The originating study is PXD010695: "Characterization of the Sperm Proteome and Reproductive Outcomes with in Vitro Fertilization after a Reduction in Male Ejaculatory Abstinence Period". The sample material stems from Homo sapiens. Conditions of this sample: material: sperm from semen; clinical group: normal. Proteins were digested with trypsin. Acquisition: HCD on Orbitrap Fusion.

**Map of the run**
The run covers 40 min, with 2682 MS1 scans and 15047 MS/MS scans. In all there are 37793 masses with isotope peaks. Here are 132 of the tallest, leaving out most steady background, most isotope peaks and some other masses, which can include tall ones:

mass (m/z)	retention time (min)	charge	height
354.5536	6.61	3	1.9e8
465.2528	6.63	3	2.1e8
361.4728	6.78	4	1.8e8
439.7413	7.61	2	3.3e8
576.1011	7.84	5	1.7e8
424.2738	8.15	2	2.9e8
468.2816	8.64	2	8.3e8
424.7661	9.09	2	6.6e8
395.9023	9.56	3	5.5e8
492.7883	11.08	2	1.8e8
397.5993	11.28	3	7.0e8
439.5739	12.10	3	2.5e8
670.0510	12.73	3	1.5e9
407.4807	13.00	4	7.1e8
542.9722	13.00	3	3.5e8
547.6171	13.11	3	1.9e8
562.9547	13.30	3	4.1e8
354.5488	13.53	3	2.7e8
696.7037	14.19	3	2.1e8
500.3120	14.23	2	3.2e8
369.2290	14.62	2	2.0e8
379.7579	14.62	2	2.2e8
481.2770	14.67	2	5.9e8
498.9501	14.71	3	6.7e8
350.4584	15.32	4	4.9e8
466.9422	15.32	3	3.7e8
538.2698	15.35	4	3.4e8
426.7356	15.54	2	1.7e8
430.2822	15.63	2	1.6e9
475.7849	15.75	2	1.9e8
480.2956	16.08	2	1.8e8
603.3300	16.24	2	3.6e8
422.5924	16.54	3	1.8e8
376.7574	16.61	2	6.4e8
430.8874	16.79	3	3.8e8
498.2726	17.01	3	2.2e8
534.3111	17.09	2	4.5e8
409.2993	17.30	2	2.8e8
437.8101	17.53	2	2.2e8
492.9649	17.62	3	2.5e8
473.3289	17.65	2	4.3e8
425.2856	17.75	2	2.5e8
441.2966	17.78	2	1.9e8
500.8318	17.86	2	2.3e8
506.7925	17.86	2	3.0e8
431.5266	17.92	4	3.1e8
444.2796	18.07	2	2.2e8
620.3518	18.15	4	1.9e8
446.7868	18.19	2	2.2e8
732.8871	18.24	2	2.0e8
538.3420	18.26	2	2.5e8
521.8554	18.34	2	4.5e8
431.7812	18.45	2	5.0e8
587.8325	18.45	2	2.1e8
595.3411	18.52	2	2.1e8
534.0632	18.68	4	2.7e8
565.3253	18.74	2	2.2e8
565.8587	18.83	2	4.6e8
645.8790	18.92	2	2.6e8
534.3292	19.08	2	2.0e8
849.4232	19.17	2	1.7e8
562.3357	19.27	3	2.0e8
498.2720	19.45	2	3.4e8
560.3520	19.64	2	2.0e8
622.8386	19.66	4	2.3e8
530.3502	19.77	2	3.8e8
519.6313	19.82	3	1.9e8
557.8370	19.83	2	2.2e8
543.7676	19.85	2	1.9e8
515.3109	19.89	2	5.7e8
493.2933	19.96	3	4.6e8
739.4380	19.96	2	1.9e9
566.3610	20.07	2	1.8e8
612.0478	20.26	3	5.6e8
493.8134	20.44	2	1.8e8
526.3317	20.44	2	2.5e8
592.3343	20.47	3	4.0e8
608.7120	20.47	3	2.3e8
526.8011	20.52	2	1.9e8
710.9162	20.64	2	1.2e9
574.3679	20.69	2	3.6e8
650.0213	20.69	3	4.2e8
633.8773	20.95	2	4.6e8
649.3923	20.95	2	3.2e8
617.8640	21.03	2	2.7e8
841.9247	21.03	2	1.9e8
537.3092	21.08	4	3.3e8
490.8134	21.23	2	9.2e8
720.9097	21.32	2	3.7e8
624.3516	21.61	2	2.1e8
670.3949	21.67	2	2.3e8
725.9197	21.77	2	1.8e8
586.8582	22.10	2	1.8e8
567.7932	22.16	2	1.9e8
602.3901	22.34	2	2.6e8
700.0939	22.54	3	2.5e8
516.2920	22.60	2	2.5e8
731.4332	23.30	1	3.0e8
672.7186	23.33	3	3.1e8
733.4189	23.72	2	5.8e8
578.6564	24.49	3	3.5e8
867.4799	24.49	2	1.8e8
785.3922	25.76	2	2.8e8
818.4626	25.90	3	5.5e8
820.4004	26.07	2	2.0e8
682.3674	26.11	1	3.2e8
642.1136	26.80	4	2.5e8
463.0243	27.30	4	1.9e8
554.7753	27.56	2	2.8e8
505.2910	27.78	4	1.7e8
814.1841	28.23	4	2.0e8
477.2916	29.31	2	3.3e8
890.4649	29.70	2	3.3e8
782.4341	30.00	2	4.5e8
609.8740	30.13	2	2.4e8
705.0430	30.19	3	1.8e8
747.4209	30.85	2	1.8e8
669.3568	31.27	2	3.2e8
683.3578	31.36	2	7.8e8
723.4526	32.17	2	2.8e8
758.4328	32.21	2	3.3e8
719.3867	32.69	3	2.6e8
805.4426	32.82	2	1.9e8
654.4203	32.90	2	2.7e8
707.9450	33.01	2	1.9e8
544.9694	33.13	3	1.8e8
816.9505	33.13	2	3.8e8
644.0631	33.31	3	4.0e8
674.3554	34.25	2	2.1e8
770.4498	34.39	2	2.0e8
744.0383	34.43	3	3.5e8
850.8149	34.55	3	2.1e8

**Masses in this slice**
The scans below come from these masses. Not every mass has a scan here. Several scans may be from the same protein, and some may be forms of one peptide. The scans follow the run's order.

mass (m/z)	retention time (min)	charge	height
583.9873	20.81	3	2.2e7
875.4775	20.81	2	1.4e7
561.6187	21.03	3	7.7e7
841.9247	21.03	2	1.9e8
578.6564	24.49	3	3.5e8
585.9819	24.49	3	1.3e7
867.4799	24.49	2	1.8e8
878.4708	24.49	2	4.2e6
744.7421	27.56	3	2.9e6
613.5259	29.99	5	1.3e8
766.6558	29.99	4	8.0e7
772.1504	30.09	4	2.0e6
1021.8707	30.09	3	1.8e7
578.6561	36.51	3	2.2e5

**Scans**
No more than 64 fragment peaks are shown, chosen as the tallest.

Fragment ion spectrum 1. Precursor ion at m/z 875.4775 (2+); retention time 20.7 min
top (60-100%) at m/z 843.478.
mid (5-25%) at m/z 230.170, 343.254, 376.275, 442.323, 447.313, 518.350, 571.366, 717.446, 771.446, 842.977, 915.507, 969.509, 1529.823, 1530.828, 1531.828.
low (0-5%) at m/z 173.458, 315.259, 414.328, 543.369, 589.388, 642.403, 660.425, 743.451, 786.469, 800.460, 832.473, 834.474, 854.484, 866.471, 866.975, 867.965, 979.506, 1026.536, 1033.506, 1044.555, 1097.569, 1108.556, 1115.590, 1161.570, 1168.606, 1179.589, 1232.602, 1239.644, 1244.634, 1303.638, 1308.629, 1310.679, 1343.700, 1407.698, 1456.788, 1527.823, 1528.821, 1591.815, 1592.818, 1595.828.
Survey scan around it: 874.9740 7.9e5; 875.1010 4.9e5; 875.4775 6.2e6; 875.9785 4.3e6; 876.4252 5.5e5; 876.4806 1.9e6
Labelled peaks:
843.478	p-CH4SO²⁺
717.446	y(6)
230.170	cleaved tag
343.254	b(1)
571.366	b(3)
969.509	b(7)-CH4SO
442.323	b(2)
771.446	b(5)
376.275	y(1)
915.507	y(8)-CH4SO
447.313	y(2)
518.350	y(3)
642.403	b(4)
1244.634	y(11)-CH4SO
1343.700	y(12)-CH4SO
589.388	y(4)
315.259	a(1)
832.473	y(7)
1115.590	y(10)-CH4SO
1033.506	b(7)
743.451	a(5)
1044.555	y(9)-CH4SO
1097.569	b(9)-CH4SO
1168.606	b(10)-CH4SO
866.975	p-H2O²⁺+i
1239.644	b(11)-CH4SO
414.328	a(2)
866.471	p-H2O²⁺
1179.589	y(10)
660.425	y(5)
1310.679	b(12)-CH4SO
543.369	a(3)
1026.536	b(8)-CH4SO
1407.698	y(12)
1232.602	b(10)
1308.629	y(11)
854.484	b(6)-CH4SO
1161.570	b(9)
979.506	y(8)
1303.638	b(11)
1108.556	y(9)
Possible identities:
1. [+229.1629]-LVEAEM[+15.9949]DGAAAAK[+229.1629] | secure

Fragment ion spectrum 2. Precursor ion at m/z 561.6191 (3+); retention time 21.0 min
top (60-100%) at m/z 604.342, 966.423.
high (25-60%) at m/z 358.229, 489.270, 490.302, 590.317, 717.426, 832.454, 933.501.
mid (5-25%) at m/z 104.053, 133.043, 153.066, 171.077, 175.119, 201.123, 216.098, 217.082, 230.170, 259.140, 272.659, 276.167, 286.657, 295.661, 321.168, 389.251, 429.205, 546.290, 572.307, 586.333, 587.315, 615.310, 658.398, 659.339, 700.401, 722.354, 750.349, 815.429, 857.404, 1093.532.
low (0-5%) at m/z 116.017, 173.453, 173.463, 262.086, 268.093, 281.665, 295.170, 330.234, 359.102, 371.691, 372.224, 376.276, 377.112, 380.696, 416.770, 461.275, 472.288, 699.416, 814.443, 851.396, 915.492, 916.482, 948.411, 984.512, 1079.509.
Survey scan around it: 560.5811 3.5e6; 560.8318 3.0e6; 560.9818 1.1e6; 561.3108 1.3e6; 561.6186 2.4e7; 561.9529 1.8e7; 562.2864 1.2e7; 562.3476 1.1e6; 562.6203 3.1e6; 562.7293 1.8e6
Labelled peaks:
604.342	y(5)
966.423	b(6)
590.317	b(3)
489.270	b(2)
358.229	b(1)
717.426	y(6)
832.454	y(7)
490.302	y(4)
933.501	y(8)
572.307	b(3)-H2O
133.043	Imm-C(cam)
750.349	b(4)
587.315	y(5)-NH3
389.251	y(3)
586.333	y(5)-H2O
175.119	y(1)
276.167	y(2)
104.053	Imm-M
230.170	cleaved tag
722.354	a(4)
217.082	int TD
259.140	y(2)-NH3
700.401	y(6)-NH3
815.429	y(7)-NH3
1093.532	y(9)
216.098	int NT
461.275	a(2)
851.396	b(5)
330.234	a(1)
377.112	int C[+57.0215]TD
699.416	y(6)-H2O
359.102	int C[+57.0215]TD-H2O
915.492	y(8)-H2O
916.482	y(8)-NH3
814.443	y(7)-H2O
1079.509	b(7)
262.086	int TC[+57.0215]
948.411	b(6)-H2O
372.224	y(3)-NH3
472.288	y(4)-H2O
Possible identities:
1. [+229.1629]-QMTC[+57.0215]TDINTLTR | secure

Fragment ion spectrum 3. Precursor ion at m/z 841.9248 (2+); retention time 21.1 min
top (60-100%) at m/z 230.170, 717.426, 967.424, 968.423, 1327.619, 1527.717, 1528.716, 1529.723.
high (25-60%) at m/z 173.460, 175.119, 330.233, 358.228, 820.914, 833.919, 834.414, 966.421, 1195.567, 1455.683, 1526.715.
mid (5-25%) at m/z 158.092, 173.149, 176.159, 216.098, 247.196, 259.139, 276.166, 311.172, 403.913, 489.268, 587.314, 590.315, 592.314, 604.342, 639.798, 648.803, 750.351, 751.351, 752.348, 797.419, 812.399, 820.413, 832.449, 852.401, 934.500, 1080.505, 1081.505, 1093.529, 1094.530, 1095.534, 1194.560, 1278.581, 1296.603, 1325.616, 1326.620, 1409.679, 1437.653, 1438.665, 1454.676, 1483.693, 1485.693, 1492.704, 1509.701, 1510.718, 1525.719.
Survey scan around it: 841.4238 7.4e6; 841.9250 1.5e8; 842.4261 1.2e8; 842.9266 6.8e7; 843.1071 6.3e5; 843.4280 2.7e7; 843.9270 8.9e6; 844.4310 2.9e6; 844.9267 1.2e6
Same neutral mass as scan 2, at another charge and at about the same time. The peaks in common include that scan's b(4), b(6), y(1), y(2), y(5), y(6), y(7) and y(9).
Labelled peaks:
717.426	y(6)
230.170	cleaved tag
358.228	b(1)
175.119	y(1)
966.421	b(6)
330.233	a(1)
590.315	b(3)
489.268	b(2)
1095.534	y(9)+2i
259.139	y(2)-NH3
1094.530	y(9)+i
276.166	y(2)
1093.529	y(9)
832.449	y(7)
158.092	y(1)-NH3
587.314	y(5)-NH3
604.342	y(5)
1325.616	y(11)
750.351	b(4)
Possible identities:
1. [+229.1629]-QMTC[+57.0215]TDINTLTR | secure

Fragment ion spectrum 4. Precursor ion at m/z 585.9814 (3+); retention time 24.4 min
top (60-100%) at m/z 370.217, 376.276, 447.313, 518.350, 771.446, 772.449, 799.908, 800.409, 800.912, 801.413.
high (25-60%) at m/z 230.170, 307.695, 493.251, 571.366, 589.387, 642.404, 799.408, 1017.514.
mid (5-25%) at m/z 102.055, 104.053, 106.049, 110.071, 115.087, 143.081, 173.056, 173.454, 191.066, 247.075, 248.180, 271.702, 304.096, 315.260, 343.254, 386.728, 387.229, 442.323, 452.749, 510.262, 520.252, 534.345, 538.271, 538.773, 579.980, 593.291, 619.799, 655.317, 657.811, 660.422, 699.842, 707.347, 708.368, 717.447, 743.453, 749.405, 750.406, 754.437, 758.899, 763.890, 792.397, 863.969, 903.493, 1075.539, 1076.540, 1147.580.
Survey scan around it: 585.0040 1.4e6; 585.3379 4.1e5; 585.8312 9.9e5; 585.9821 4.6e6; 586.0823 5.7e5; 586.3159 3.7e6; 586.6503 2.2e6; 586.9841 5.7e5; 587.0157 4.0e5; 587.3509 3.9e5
Relative to scan 1, the neutral mass is about 5.98 Da heavier. The peaks in common include scan 1's b(4), b(5), y(1), y(2), y(3), y(4), y(5) and y(6).
Labelled peaks:
447.313	y(2)
771.446	b(5)
518.350	y(3)
376.276	y(1)
589.387	y(4)
230.170	cleaved tag
571.366	b(3)
493.251	y(8)²⁺
642.404	b(4)
104.053	Imm-M
593.291	y(10)²⁺
717.447	y(6)
442.323	b(2)
343.254	b(1)
707.347	y(12)²⁺
102.055	Imm-E
315.260	a(1)
579.980	p-H2O³⁺
657.811	y(11)²⁺
660.422	y(5)
743.453	a(5)
Possible identities:
1. [+229.1629]-LVEAEMDGAAAAK[+229.1629] with a sodium ion in place of a proton (+21.982 Da) (unlocalised) | probable

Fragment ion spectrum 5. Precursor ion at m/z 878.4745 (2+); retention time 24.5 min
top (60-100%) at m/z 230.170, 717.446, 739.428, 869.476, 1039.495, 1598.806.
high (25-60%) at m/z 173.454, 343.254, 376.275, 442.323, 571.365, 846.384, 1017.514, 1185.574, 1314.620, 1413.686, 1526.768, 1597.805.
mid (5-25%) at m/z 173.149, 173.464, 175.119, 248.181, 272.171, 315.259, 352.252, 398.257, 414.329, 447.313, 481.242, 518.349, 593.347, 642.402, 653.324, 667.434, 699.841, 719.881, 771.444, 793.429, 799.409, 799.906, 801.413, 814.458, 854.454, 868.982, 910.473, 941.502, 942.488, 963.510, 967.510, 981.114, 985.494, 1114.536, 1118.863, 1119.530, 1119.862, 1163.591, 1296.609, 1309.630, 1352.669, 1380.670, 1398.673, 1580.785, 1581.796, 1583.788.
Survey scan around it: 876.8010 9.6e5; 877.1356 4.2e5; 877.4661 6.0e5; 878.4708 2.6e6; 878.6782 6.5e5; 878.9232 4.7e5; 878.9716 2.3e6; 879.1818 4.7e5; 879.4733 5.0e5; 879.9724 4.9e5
Same neutral mass as scan 4, at another charge and at about the same time. Shared peaks include scan 4's b(2), b(3), b(4), b(5), y(1), y(2), y(3) and y(6).
Labelled peaks:
230.170	cleaved tag
1039.495	b(7)
717.446	y(6)
1413.686	y(12)
343.254	b(1)
571.365	b(3)
1185.574	y(10)
1314.620	y(11)
376.275	y(1)
442.323	b(2)
315.259	a(1)
985.494	y(8)
1114.536	y(9)
771.444	b(5)
1380.670	b(12)
1352.669	a(12)
1296.609	y(11)-H2O
642.402	b(4)
854.454	y(7)
447.313	y(2)
518.349	y(3)
1309.630	b(11)
414.329	a(2)
Possible identities:
1. [+229.1629]-LVEAEMDGAAAAK[+229.1629] plus a sodium ion in place of a proton (+21.982 Da), site not determined | probable

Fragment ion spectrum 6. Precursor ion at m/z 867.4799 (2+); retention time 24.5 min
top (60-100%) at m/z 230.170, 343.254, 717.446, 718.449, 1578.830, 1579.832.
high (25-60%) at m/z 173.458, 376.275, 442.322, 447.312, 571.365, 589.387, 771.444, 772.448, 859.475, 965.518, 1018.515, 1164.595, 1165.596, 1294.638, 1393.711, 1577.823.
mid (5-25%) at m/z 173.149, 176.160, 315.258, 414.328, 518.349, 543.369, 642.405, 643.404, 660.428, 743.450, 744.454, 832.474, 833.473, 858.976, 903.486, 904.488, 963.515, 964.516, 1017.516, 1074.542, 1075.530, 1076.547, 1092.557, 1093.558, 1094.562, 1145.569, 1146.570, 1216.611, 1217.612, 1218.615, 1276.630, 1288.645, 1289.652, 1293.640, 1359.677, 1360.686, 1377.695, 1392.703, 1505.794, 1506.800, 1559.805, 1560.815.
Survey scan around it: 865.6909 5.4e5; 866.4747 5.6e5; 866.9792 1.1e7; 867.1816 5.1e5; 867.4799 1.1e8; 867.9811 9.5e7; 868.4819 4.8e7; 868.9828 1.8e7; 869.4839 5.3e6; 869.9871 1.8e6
Compared with scan 1, the neutral mass is about 16.00 Da lighter. Shared peaks include that scan's b(5), y(1), y(2), y(3), y(4), y(5), y(6) and y(7). Shifted by that mass: scan 1's b(7) to 1017.516, b(9) to 1145.569, b(10) to 1216.611, y(8) to 963.515, y(9) to 1092.557.
Labelled peaks:
230.170	cleaved tag
343.254	b(1)
717.446	y(6)
571.365	b(3)
376.275	y(1)
442.322	b(2)
447.312	y(2)
771.444	b(5)
589.387	y(4)
315.258	a(1)
518.349	y(3)
1146.570	y(10)-NH3
643.404	y(5)-NH3
642.405	b(4)
1017.516	b(7)
1075.530	y(9)-NH3
832.474	y(7)
963.515	y(8)
1145.569	b(9)
1216.611	b(10)
414.328	a(2)
743.450	a(5)
543.369	a(3)
1092.557	y(9)
660.428	y(5)
1074.542	b(8)
Possible identities:
1. [+229.1629]-LVEAEMDGAAAAK[+229.1629] | secure

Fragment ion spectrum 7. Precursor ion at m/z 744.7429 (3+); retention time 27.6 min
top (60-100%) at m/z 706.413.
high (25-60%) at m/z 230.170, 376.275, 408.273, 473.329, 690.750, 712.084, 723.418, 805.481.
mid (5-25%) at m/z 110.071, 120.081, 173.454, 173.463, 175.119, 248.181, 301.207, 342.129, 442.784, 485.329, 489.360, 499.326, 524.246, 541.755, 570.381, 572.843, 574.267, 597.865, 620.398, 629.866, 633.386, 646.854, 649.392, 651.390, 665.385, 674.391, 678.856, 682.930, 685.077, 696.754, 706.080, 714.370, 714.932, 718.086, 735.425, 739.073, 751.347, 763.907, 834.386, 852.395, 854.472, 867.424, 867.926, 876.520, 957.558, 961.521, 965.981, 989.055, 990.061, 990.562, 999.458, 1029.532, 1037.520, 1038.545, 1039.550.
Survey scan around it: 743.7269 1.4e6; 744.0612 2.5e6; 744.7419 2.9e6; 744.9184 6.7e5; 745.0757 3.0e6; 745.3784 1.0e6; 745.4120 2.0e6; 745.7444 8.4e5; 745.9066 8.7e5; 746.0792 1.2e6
Labelled peaks:
706.413	y(4)
712.084	p-H3PO4³⁺
805.481	y(5)
408.273	b(3)²⁺
230.170	cleaved tag
376.275	y(1)
990.562	y(7)
442.784	b(4)-H3PO4²⁺
665.385	b(8)-H3PO4²⁺
629.866	b(7)-H3PO4²⁺
489.360	y(2)
876.520	y(6)
499.326	b(5)-H3PO4²⁺
649.392	y(3)
678.856	b(7)²⁺
739.073	p-NH3³⁺
714.370	b(8)²⁺
572.843	b(6)-H3PO4²⁺
763.907	b(9)²⁺
Possible identities:
1. [+229.1629]-K[+229.1629]IDS[+79.9663]LM[+15.9949]NAVGC[+57.0215]LK[+229.1629] | secure

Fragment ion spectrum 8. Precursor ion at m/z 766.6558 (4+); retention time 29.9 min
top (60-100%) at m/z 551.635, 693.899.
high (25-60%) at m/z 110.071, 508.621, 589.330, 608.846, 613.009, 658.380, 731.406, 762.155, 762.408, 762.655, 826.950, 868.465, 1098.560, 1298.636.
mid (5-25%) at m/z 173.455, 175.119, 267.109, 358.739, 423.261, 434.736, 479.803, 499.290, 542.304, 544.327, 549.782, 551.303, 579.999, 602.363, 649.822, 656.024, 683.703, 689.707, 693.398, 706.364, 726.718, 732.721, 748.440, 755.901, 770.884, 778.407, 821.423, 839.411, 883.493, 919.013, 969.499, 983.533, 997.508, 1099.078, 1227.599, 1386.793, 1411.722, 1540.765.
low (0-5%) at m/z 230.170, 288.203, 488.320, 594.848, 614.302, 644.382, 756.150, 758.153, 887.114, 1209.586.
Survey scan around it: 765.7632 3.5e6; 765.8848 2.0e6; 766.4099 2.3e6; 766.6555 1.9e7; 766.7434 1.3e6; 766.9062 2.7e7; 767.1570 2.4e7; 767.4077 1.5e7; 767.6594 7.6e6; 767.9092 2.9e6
Labelled peaks:
693.899	b(8)²⁺
551.635	b(10)³⁺
110.071	Imm-H
762.408	p-NH3⁴⁺
589.330	b(11)³⁺
762.655	p-NH3⁴⁺+i
658.380	b(7)²⁺
868.465	y(7)
508.621	b(9)³⁺
608.846	b(6)²⁺
1098.560	y(9)
731.406	y(6)
613.009	b(12)³⁺
1298.636	y(11)
762.155	p-H2O⁴⁺
826.950	b(10)²⁺
434.736	y(7)²⁺
656.024	b(13)³⁺
1227.599	y(10)
602.363	y(5)
997.508	y(8)
175.119	y(1)
1411.722	y(12)
883.493	b(11)²⁺
423.261	b(3)²⁺
549.782	y(9)²⁺
544.327	b(5)²⁺
706.364	y(12)²⁺
983.533	b(13)²⁺
821.423	b(17)³⁺
689.707	b(14)³⁺
919.013	b(12)²⁺
770.884	y(13)²⁺
732.721	b(15)³⁺
267.109	int HE
1386.793	b(8)
839.411	y(14)²⁺
649.822	y(11)²⁺
778.407	b(16)³⁺
1540.765	y(13)
358.739	b(2)²⁺
479.803	b(4)²⁺
488.320	y(4)
614.302	y(10)²⁺
288.203	y(2)
1209.586	y(10)-H2O
230.170	cleaved tag
Possible identities:
1. [+229.1629]-K[+229.1629]EELEEVAHELAETEHENTVLR | secure

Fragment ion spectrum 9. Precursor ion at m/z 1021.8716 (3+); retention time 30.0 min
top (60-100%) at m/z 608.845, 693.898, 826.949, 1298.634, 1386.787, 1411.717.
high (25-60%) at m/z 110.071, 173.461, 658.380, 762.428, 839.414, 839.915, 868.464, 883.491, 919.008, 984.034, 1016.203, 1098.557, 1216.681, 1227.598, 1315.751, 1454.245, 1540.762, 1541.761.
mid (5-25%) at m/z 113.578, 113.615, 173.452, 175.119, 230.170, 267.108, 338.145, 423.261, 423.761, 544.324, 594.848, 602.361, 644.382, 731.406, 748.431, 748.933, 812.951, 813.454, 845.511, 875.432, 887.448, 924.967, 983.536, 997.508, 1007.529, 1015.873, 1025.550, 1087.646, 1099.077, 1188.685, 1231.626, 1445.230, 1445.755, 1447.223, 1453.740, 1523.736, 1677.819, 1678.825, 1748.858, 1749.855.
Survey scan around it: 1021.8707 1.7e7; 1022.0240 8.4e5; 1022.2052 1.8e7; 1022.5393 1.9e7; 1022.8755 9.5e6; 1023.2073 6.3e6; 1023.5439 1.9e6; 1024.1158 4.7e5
The same neutral mass as scan 8, at another charge and at about the same time. Shared peaks include scan 8's y(7), y(8), y(9), y(10), y(11), y(12), y(13) and y(14)²⁺.
Labelled peaks:
693.898	b(8)²⁺
826.949	b(10)²⁺
1298.634	y(11)
608.845	b(6)²⁺
1386.787	b(8)
1411.717	y(12)
762.428	b(9)²⁺
1098.557	y(9)
658.380	b(7)²⁺
1541.761	y(13)+i
1016.203	p-NH3³⁺
883.491	b(11)²⁺
1227.598	y(10)
110.071	Imm-H
1540.762	y(13)
868.464	y(7)
1216.681	b(6)
1315.751	b(7)
839.915	y(14)²⁺+i
839.414	y(14)²⁺
984.034	b(13)²⁺+i
919.008	b(12)²⁺
1678.825	y(14)+i
602.361	y(5)
175.119	y(1)
997.508	y(8)
1087.646	b(5)
983.536	b(13)²⁺
1677.819	y(14)
267.108	int HE
544.324	b(5)²⁺
731.406	y(6)
1025.550	b(14)-NH3²⁺
1749.855	y(15)+i
1015.873	p-H2O³⁺
338.145	int AHE
845.511	b(3)
230.170	cleaved tag
1231.626	b(17)²⁺
1523.736	y(13)-NH3
1188.685	a(6)
1748.858	y(15)
423.761	b(3)²⁺+i
423.261	b(3)²⁺
Possible identities:
1. [+229.1629]-K[+229.1629]EELEEVAHELAETEHENTVLR | secure

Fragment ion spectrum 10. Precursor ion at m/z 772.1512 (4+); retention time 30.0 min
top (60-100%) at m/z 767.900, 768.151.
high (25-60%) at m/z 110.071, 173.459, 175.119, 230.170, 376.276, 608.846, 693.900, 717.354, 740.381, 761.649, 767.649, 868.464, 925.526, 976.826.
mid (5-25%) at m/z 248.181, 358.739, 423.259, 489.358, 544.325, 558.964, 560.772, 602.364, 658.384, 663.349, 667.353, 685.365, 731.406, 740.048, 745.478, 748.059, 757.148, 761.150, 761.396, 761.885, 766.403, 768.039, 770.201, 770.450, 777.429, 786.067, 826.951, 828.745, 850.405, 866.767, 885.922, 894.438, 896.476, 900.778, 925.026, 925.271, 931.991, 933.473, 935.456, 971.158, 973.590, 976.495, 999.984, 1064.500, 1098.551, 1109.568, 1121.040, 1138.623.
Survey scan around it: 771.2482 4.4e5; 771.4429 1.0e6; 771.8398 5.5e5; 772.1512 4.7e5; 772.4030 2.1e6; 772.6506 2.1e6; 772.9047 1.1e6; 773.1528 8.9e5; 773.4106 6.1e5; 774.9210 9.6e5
Compared with scan 8, this peptide measures about 21.98 Da heavier. Recurring here: scan 8's b(7)²⁺, b(8)²⁺, b(10)²⁺, y(1), y(5), y(6), y(7) and y(9). Shifted by that mass, divided by the ion's charge: scan 8's b(13)³⁺ to 663.349, b(15)³⁺ to 740.048, b(17)³⁺ to 828.745, y(12)²⁺ to 717.354, y(14)²⁺ to 850.405.
Labelled peaks:
768.151	p-NH3⁴⁺+i
767.900	p-NH3⁴⁺
767.649	p-H2O⁴⁺
175.119	y(1)
740.381	b(15)³⁺+i
717.354	y(12)²⁺
608.846	b(6)²⁺
693.900	b(8)²⁺
868.464	y(7)
110.071	Imm-H
230.170	cleaved tag
602.364	y(5)
826.951	b(10)²⁺
658.384	b(7)²⁺
663.349	b(13)³⁺
885.922	y(15)²⁺
731.406	y(6)
423.259	b(3)²⁺
544.325	b(5)²⁺
740.048	b(15)³⁺
850.405	y(14)²⁺
1098.551	y(9)
935.456	y(16)²⁺
1109.568	b(15)²⁺
358.739	b(2)²⁺
971.158	b(21)³⁺
1121.040	y(19)²⁺
933.473	b(20)³⁺
999.984	y(17)²⁺
828.745	b(17)³⁺
1064.500	y(18)²⁺
866.767	b(18)³⁺
Possible identities:
1. [+229.1629]-K[+229.1629]EELEEVAHELAETEHENTVLR with a sodium ion in place of a proton (+21.982 Da) (unlocalised) | probable

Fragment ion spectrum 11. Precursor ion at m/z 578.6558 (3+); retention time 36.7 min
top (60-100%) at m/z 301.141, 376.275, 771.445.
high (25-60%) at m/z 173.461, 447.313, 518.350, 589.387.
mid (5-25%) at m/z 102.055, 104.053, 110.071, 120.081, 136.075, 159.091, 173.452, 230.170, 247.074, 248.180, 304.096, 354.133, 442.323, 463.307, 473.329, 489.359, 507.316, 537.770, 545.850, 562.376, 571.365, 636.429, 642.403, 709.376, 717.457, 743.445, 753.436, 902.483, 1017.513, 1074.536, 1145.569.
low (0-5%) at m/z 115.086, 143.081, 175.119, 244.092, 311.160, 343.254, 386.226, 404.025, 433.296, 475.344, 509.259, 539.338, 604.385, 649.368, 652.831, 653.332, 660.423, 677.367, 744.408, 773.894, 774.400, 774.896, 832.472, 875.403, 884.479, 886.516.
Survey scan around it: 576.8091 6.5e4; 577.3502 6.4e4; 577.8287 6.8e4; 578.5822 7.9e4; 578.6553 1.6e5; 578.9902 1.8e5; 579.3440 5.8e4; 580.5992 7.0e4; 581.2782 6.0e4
Same neutral mass as scan 6, in a different charge state, but 12 min later. Recurring here: that scan's b(8), b(9), y(1), y(2), y(3), y(4), y(5) and y(7).
Labelled peaks:
771.445	b(5)
376.275	y(1)
447.313	y(2)
518.350	y(3)
589.387	y(4)
642.403	b(4)
230.170	cleaved tag
571.365	b(3)
104.053	Imm-M
1074.536	b(8)
1017.513	b(7)
304.096	int MDG
102.055	Imm-E
247.074	int MD
743.445	a(5)
442.323	b(2)
1145.569	b(9)
902.483	b(6)
753.436	b(5)-H2O
143.081	int AA
660.423	y(5)
832.472	y(7)
884.479	b(6)-H2O
343.254	b(1)
115.086	int AA-CO
244.092	int DGA
Possible identities:
1. [+229.1629]-LVEAEMDGAAAAK[+229.1629] | secure

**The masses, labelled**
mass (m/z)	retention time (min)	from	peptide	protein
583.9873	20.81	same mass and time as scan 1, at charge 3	[+229.1629]-LVEAEM[+15.9949]DGAAAAK[+229.1629]	ODF2
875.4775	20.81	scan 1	[+229.1629]-LVEAEM[+15.9949]DGAAAAK[+229.1629]	ODF2
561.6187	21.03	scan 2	[+229.1629]-QMTC[+57.0215]TDINTLTR	ODF2
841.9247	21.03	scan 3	[+229.1629]-QMTC[+57.0215]TDINTLTR	ODF2
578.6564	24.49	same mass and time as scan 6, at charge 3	[+229.1629]-LVEAEMDGAAAAK[+229.1629]	ODF2
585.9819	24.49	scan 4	[+229.1629]-LVEAEMDGAAAAK[+229.1629], carrying a sodium ion in place of a proton (+21.982 Da) at an undetermined site	ODF2
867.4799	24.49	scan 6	[+229.1629]-LVEAEMDGAAAAK[+229.1629]	ODF2
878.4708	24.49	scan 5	[+229.1629]-LVEAEMDGAAAAK[+229.1629] and a sodium ion in place of a proton (+21.982 Da), position not fixed by the fragments	ODF2
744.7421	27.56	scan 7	[+229.1629]-K[+229.1629]IDS[+79.9663]LM[+15.9949]NAVGC[+57.0215]LK[+229.1629]	ODF2
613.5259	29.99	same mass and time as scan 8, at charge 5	[+229.1629]-K[+229.1629]EELEEVAHELAETEHENTVLR	ODF2
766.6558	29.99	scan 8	[+229.1629]-K[+229.1629]EELEEVAHELAETEHENTVLR	ODF2
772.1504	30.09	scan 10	[+229.1629]-K[+229.1629]EELEEVAHELAETEHENTVLR with a sodium ion in place of a proton (+21.982 Da) (unlocalised)	ODF2
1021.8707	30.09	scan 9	[+229.1629]-K[+229.1629]EELEEVAHELAETEHENTVLR	ODF2
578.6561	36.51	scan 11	[+229.1629]-LVEAEMDGAAAAK[+229.1629]	ODF2

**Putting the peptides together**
- Scans 1, 2, 3, 4, 5, 6, 7, 8, 9, 10 and 11: 4 peptides of Outer dense fiber protein 2 (ODF2, Q5BJF6). These scans cover residues 126-138, 159-180, 211-223 and 240-251 of its 829 residues.